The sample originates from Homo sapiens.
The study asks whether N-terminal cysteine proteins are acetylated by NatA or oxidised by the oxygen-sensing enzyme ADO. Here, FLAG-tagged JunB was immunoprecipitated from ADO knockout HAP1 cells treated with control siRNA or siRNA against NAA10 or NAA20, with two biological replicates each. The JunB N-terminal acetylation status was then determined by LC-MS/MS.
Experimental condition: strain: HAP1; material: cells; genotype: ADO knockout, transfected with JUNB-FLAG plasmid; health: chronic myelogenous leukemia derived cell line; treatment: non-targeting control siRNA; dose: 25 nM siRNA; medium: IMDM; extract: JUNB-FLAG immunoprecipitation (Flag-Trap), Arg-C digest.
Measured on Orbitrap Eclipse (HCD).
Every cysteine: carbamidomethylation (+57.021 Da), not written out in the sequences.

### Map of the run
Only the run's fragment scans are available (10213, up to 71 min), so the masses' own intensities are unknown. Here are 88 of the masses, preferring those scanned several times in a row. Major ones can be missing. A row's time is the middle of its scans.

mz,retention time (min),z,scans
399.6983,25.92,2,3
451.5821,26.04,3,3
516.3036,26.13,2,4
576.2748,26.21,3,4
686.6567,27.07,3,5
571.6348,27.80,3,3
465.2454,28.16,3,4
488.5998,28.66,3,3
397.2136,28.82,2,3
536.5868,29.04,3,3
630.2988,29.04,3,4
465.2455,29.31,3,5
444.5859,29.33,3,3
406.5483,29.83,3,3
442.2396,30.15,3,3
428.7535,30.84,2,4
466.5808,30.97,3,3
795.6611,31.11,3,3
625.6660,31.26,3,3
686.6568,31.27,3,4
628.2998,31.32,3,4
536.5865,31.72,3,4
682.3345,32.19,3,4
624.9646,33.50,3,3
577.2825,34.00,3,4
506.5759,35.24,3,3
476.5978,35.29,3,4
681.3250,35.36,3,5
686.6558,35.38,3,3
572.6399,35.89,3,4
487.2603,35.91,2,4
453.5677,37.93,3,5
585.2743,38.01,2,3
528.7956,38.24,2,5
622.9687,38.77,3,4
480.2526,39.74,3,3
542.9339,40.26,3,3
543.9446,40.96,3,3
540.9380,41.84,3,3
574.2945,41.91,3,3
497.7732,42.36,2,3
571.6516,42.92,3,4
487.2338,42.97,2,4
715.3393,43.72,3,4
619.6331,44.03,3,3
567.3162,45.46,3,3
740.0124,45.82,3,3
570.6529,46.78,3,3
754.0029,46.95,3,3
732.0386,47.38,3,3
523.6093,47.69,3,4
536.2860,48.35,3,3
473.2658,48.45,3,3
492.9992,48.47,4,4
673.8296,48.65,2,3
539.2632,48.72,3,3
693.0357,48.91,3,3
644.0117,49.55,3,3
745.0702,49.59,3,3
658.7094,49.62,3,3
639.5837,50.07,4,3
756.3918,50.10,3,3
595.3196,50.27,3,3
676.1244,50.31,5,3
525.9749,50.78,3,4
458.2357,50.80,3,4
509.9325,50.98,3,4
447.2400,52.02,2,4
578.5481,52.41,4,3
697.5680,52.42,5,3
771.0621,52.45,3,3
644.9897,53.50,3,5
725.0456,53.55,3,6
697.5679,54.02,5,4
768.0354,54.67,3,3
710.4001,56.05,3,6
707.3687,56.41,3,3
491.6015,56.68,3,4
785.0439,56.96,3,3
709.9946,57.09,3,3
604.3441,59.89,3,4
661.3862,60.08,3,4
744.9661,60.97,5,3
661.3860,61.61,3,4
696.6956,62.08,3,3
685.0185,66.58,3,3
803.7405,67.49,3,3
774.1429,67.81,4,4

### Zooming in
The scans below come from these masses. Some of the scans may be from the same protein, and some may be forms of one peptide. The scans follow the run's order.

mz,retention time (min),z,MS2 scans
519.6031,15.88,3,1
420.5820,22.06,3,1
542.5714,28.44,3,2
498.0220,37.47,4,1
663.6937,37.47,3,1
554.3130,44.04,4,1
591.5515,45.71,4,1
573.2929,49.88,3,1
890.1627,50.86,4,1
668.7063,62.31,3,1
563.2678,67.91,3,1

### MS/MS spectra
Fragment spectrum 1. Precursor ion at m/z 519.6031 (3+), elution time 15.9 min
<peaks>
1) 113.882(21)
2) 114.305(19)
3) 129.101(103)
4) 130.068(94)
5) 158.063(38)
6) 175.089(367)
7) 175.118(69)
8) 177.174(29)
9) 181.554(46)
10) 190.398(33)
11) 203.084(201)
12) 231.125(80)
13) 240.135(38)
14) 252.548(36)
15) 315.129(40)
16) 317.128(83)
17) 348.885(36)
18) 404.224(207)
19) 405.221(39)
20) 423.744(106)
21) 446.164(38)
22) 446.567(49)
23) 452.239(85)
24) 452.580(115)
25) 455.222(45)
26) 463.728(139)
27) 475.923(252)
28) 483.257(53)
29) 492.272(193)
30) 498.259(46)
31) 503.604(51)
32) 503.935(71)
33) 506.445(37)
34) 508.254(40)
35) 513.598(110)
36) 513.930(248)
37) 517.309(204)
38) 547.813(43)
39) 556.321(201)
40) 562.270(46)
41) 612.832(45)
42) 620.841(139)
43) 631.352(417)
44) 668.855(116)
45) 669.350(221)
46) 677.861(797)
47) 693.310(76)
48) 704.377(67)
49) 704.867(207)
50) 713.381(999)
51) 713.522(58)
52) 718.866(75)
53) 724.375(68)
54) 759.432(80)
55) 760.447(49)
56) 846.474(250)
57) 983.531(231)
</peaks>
Best candidate: MANEKHSKNITQR
Est. probability: 99%
Protein: Stress-associated endoplasmic reticulum protein 1 (SERP1, Q9Y6X1) (or a close relative)
Annotation: 713.38 y12^2+, 677.86 y11^2+, 631.35 y5, 175.09 a2, 475.92 y12^3+, 846.47 y7, 513.93 p-NH3^3+, 983.53 y8, 669.35 y11-NH3^2+, 404.22 y3, 704.87 y12-NH3^2+, 517.31 y4, 203.08 b2, 556.32 y9^2+, 492.27 y8^2+, 463.73 b8^2+, 620.84 y10^2+, 668.86 y11-H2O^2+, 513.60 p-H2O^3+, 423.74 y7^2+, 317.13 b3, 693.31 b6-H2O, 175.12 y1, 704.38 y12-H2O^2+, 547.81 y9-NH3^2+, 315.13 int. ANE, 446.16 b4

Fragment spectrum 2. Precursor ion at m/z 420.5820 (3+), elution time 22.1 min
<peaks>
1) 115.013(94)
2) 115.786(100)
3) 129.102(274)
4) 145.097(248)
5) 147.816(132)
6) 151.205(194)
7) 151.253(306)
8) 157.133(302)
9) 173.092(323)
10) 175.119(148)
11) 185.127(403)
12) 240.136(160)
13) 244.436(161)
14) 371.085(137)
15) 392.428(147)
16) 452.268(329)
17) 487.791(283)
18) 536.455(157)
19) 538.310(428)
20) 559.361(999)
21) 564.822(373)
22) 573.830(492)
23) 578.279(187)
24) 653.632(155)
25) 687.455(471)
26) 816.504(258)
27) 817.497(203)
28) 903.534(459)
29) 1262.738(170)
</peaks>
Best candidate: IATASEKGTLIR
Est. probability: 99%
Protein: WD repeat domain phosphoinositide-interacting protein 3 (WDR45B, Q5MNZ6)
Annotation: 559.36 y5, 573.83 y11^2+, 687.46 y6, 903.53 y8, 538.31 y10^2+, 185.13 b2, 564.82 y11-H2O^2+, 452.27 y8^2+, 173.09 int. AT, 157.13 a2, 487.79 y9^2+, 816.50 y7, 145.10 int. AT-CO, 175.12 y1

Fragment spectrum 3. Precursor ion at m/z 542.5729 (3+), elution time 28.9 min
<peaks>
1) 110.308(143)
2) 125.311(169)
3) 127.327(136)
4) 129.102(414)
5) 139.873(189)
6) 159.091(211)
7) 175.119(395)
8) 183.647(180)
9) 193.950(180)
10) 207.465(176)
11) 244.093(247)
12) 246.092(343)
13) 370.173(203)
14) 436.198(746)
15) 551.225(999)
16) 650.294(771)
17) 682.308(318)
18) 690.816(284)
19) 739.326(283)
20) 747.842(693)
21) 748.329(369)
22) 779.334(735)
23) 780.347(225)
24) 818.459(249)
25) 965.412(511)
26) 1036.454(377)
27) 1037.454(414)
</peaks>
Best candidate: MNESKAWEVDTCR
Est. probability: 99%
Protein: Coatomer subunit alpha (COPA, P53621)
Annotation: 551.23 y4, 650.29 y5, 436.20 y3, 779.33 y6, 747.84 y12^2+, 965.41 y7, 1037.45 y8 isotope, 175.12 y1, 1036.45 y8, 246.09 b2, 682.31 y11-NH3^2+, 690.82 y11^2+, 739.33 y12-NH3^2+, 244.09 int. NE, 159.09 imm W

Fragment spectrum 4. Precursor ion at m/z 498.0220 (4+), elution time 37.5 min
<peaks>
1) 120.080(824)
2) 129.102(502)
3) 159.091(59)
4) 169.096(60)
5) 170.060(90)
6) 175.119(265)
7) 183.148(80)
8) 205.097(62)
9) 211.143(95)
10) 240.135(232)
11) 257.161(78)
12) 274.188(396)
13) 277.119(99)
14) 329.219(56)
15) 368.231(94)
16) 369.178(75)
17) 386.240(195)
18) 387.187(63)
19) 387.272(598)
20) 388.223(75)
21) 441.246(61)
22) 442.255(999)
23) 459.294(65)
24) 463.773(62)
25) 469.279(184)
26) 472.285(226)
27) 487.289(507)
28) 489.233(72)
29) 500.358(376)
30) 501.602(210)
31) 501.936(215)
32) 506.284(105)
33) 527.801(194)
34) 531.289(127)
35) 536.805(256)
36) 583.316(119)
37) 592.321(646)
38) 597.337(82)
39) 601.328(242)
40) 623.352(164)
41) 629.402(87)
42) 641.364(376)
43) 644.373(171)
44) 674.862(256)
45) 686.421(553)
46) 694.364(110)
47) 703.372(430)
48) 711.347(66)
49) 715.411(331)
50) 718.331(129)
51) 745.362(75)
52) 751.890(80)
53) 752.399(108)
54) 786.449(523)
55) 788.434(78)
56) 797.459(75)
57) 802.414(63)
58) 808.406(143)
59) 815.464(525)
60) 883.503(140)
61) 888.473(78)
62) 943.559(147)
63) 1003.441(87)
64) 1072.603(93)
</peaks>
Best candidate: GTKVTPGFEEKEGELLVR
Est. probability: 99%
Protein: Malonate--CoA ligase ACSF3, mitochondrial (ACSF3, Q4G176)
Annotation: 120.08 imm F, 592.32 y10-H2O^2+, 387.27 y3, 686.42 y6, 815.46 y7, 487.29 b5, 703.37 y12^2+, 274.19 y2, 500.36 y4, 641.36 b7, 175.12 y1, 536.81 y9^2+, 674.86 y11^2+, 601.33 y10^2+, 472.29 y8^2+, 501.94 y13^3+ isotope, 501.60 y13^3+, 386.24 b4, 527.80 y9-H2O^2+, 469.28 b5-H2O, 623.35 b7-H2O, 943.56 y8, 694.36 y12-H2O^2+, 277.12 int. FE, 368.23 b4-H2O, 1072.60 y9, 629.40 y5, 751.89 y13^2+, 788.43 b8, 257.16 y2-NH3, 369.18 int. EEK-H2O, 745.36 b14^2+, 797.46 y7-H2O, 459.29 a5, 802.41 y14^2+, 387.19 int. EEK, 463.77 y8-NH3^2+, 205.10 int. GF, 329.22 int. TKV
Likely interfering peptide: LPAALEQVR/2 at m/z 498.80, with 211.14 b2, 531.29 y4, 644.37 y5, 715.41 y6, 786.45 y7, 883.50 y8

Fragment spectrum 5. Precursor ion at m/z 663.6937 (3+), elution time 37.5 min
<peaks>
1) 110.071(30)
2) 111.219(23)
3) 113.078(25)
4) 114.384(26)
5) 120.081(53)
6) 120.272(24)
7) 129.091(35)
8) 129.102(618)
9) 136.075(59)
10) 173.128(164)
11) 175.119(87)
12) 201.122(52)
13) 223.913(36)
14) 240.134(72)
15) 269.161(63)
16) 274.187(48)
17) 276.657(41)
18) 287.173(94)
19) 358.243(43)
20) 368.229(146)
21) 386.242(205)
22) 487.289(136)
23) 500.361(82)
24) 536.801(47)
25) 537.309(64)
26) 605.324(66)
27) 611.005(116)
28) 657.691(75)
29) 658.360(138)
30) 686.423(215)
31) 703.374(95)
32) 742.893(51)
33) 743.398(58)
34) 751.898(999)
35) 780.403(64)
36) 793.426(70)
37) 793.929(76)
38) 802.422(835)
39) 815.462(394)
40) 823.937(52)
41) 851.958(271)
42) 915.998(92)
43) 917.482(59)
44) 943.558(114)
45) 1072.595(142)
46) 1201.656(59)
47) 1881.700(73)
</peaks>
Same neutral mass as scan 4, in a different charge state and at about the same time. Shared peaks include that scan's y6, y7, y8, y9, y9^2+, y12^2+, y13^2+ and y14^2+.
Best candidate: GTKVTPGFEEKEGELLVR
Est. probability: 99%
Protein: Malonate--CoA ligase ACSF3, mitochondrial (ACSF3, Q4G176)
Annotation: 751.90 y13^2+, 802.42 y14^2+, 815.46 y7, 851.96 y15^2+, 686.42 y6, 386.24 b4, 173.13 int. VT-CO, 368.23 b4-H2O, 1072.60 y9, 487.29 b5, 611.01 y16^3+, 943.56 y8, 703.37 y12^2+, 287.17 b3, 916.00 y16^2+, 175.12 y1, 500.36 y4, 793.93 y14-H2O^2+ isotope, 657.69 p-H2O^3+, 793.43 y14-H2O^2+, 269.16 b3-H2O, 1201.66 y10, 917.48 b9, 743.40 y13-H2O^2+ isotope, 120.08 imm F, 201.12 int. VT, 742.89 y13-H2O^2+, 274.19 y2, 536.80 y9^2+

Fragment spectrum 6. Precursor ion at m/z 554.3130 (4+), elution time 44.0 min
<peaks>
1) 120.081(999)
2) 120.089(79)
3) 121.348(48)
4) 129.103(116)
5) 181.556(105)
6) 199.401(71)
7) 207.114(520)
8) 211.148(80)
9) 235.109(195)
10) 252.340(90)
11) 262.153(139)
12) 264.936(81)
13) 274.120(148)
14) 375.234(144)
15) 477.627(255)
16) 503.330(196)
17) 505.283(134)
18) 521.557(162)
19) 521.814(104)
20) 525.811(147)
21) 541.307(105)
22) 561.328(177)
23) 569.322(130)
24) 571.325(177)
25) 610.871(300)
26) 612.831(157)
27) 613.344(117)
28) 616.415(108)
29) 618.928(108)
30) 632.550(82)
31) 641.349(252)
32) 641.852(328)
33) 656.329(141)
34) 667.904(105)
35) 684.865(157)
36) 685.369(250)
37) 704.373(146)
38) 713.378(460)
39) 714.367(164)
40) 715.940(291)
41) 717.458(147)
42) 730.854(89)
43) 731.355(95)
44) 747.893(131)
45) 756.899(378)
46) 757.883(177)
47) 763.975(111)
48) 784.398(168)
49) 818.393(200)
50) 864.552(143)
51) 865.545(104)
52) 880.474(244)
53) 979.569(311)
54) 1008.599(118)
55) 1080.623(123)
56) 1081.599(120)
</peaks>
Best candidate: DPKSVEQPIVLKEGFMIKR
Est. probability: 90%
Protein: Ras GTPase-activating protein 3 (RASA3, Q14644)
Annotation: 120.08 imm F, 610.87 y10^2+, 715.94 y12^2+, 477.63 y12^3+, 880.47 y7, 561.33 y9^2+, 784.40 b7, 656.33 b6, 667.90 b12^2+

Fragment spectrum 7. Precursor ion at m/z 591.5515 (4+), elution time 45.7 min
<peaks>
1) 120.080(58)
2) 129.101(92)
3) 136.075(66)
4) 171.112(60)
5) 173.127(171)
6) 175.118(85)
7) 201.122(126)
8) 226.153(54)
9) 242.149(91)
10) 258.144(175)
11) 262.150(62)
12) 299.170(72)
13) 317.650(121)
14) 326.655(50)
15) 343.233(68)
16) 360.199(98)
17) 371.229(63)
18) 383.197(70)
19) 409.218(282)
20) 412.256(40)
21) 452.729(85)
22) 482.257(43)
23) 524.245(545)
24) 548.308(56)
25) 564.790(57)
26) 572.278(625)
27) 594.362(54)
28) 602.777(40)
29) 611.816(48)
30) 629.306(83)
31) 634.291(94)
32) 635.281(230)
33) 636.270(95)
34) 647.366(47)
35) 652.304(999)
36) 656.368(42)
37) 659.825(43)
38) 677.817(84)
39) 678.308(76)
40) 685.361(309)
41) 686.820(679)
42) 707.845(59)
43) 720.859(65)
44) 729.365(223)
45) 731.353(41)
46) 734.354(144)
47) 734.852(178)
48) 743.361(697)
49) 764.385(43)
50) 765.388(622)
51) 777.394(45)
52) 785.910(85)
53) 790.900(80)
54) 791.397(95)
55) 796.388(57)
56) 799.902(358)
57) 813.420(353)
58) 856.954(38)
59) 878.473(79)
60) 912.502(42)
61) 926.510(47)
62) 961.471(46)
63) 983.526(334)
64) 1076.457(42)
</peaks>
Best candidate: APKGSSKQQSEEDLLLQDFSR
Est. probability: 99%
Protein: Translocon-associated protein subunit gamma (SSR3, Q9UNL2)
Annotation: 652.30 y5, 743.36 b14^2+, 686.82 b13^2+, 765.39 y6, 524.25 y4, 799.90 b15^2+, 409.22 y3, 635.28 y5-NH3, 734.85 b14-NH3^2+, 734.35 b14-H2O^2+, 317.65 y5-H2O^2+, 791.40 b15-NH3^2+, 634.29 y5-H2O, 242.15 int. LQ, 175.12 y1, 677.82 b13-H2O^2+, 629.31 b12^2+, 790.90 b15-H2O^2+, 878.47 y7, 678.31 b13-NH3^2+, 383.20 y6^2+, 262.15 y2, 120.08 imm F, 564.79 b11^2+, 226.15 int. PK, 326.66 y5^2+, 656.37 b7
Likely interfering peptide: SLGLQLPDGQR/2 at m/z 592.33, with 201.12 b2, 258.14 b3, 360.20 y3, 371.23 b4, 572.28 y5, 685.36 y6, 813.42 y7, 926.51 y8, 983.53 y9

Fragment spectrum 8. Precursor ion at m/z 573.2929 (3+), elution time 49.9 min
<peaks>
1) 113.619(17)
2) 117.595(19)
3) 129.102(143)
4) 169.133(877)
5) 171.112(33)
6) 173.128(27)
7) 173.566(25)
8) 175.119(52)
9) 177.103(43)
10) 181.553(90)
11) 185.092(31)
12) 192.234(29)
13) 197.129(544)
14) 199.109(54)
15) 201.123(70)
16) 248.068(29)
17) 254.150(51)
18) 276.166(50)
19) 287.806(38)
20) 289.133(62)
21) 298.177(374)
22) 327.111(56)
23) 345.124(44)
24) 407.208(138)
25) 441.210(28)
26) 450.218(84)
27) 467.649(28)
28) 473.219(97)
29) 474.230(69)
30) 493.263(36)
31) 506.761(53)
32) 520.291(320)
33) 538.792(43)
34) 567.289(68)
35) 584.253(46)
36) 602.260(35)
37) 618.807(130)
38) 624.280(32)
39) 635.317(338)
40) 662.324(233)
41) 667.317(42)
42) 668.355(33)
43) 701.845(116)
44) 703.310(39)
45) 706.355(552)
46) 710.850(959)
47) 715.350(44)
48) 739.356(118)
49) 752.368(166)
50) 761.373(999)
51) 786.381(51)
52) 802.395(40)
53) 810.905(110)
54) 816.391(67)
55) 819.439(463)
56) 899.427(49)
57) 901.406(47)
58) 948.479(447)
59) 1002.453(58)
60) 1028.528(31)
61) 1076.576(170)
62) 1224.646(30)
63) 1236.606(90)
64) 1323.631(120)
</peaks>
Best candidate: PVTPSCKELADLMTR
Est. probability: 99%
Protein: Tyrosine-protein kinase JAK1 (JAK1, P23458)
Annotation: 761.37 y13^2+, 710.85 y12^2+, 169.13 a2, 706.36 y6, 197.13 b2, 819.44 y7, 948.48 y8, 298.18 b3, 635.32 y5, 520.29 y4, 662.32 y11^2+, 1076.58 y9, 752.37 b7-H2O, 407.21 y3, 618.81 y10^2+, 1323.63 y11, 701.85 y12-H2O^2+, 810.91 y14^2+, 473.22 int. PSCK, 1236.61 y10, 450.22 b8^2+, 201.12 int. VT, 567.29 p-H2O^3+, 289.13 int. CK, 327.11 int. PSC-H2O, 199.11 int. TP, 506.76 b9^2+, 175.12 y1, 276.17 y2, 899.43 b8, 345.12 int. PSC, 538.79 y9^2+, 802.40 y14-NH3^2+, 602.26 int. PSCKE, 171.11 int. TP-CO, 624.28 b6-H2O, 185.09 int. PS, 248.07 int. SC, 441.21 b8-H2O^2+, 173.13 int. VT-CO

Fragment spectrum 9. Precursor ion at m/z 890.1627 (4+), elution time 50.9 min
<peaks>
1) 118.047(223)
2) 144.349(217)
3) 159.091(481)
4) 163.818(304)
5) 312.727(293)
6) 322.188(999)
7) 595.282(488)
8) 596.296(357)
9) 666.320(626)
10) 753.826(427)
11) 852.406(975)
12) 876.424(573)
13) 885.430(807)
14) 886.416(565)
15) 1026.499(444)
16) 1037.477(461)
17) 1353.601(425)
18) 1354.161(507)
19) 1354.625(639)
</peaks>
Best candidate: KDRWEEAGPPSALSSSAPGQGPEADGQWASADFR
Est. probability: 60%
Protein: Death-inducer obliterator 1 (DIDO1, Q9BTC0), if the peptide is right
Annotation: 322.19 y2, 852.41 y7, 885.43 b17^2+, 666.32 y6, 876.42 b17-H2O^2+, 595.28 y5, 159.09 imm W, 1037.48 y9, 1026.50 b20^2+, 753.83 y14^2+, 1353.60 b27^2+

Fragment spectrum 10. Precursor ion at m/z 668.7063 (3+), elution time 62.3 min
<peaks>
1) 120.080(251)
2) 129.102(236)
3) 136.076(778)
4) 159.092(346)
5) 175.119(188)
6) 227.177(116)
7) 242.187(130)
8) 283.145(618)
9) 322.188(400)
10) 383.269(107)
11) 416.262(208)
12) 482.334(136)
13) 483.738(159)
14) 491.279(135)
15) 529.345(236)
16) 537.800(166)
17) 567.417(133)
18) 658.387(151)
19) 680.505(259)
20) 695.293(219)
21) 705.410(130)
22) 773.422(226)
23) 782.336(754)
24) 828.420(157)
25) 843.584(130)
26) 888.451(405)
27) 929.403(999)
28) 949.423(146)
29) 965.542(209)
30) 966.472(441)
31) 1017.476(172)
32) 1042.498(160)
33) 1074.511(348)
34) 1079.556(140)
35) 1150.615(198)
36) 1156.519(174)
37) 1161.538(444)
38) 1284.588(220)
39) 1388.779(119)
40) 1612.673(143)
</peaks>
Best candidate: LKLLVLYSGEDDELLQR
Est. probability: 99%
Protein: Protein unc-45 homolog A (UNC45A, Q9H3U1)
Annotation: 136.08 imm Y, 1161.54 y10, 888.45 y7, 1074.51 y9, 680.51 b6, 529.35 y4, 773.42 y6, 416.26 y3, 175.12 y1, 1017.48 y8, 658.39 y5, 567.42 b5, 242.19 b2, 843.58 b7

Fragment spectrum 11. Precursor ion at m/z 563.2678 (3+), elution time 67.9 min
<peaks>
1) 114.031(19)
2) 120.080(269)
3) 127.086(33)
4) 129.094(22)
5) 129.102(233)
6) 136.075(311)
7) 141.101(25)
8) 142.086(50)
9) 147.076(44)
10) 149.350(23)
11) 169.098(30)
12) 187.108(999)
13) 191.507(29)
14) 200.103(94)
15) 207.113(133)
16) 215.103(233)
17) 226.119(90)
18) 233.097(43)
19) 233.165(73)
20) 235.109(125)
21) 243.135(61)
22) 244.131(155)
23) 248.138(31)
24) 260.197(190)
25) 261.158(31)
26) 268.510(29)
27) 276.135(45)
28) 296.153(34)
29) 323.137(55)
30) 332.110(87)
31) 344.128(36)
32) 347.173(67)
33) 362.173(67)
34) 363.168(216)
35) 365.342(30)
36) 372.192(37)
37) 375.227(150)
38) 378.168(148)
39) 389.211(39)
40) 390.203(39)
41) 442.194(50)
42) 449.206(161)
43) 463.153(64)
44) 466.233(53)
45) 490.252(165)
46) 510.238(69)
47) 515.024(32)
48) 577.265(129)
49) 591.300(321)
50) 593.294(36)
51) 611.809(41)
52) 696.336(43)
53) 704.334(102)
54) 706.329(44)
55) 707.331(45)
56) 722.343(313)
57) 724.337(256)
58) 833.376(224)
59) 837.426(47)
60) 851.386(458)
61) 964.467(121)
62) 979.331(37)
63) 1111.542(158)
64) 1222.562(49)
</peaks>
Best candidate: DVYAQFLEMTDDKL
Est. probability: 99%
Protein: WD repeat domain phosphoinositide-interacting protein 3 (WDR45B, Q5MNZ6)
Annotation: 187.11 a2, 851.39 y7, 591.30 y5, 722.34 y6, 136.08 imm Y, 120.08 imm F, 724.34 b6, 215.10 b2, 833.38 y7-H2O, 363.17 int. YAQ, 260.20 y2, 490.25 y4, 449.21 b4, 1111.54 y9, 244.13 int. DK, 375.23 y3, 378.17 b3, 207.11 int. YA-CO, 577.27 b5, 235.11 int. YA, 964.47 y8, 704.33 y6-H2O, 200.10 int. AQ, 332.11 int. TDD, 510.24 int. YAQF, 347.17 int. AQF, 463.15 int. MTDD, 243.14 int. LE, 1222.56 y10-NH3, 837.43 b7, 276.14 int. QF, 706.33 b6-H2O, 233.10 int. MT, 696.34 a6, 390.20 int. FLE, 372.19 int. FLE-H2O, 296.15 y5^2+, 248.14 int. QF-CO

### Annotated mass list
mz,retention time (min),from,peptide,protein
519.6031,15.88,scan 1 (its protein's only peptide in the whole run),MANEKHSKNITQR,SERP1 (or a close relative) (rests on one peptide)
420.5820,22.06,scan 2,IATASEKGTLIR,WDR45B
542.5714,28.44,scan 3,MNESKAWEVDTCR,COPA
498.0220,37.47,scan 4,GTKVTPGFEEKEGELLVR,ACSF3
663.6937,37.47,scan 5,GTKVTPGFEEKEGELLVR,ACSF3
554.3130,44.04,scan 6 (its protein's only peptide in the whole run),DPKSVEQPIVLKEGFMIKR,RASA3 (rests on one peptide)
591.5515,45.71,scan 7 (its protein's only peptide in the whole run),APKGSSKQQSEEDLLLQDFSR,SSR3 (rests on one peptide)
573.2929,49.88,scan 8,PVTPSCKELADLMTR,JAK1
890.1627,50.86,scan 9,KDRWEEAGPPSALSSSAPGQGPEADGQWASADFR (uncertain),"DIDO1, if the peptide is right"
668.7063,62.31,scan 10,LKLLVLYSGEDDELLQR,UNC45A
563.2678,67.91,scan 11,DVYAQFLEMTDDKL,WDR45B

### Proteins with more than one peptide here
- Scans 2 and 11: 2 peptides of WD repeat domain phosphoinositide-interacting protein 3 (WDR45B, Q5MNZ6). These scans cover residues 200-211 and 331-344 of its 344 residues.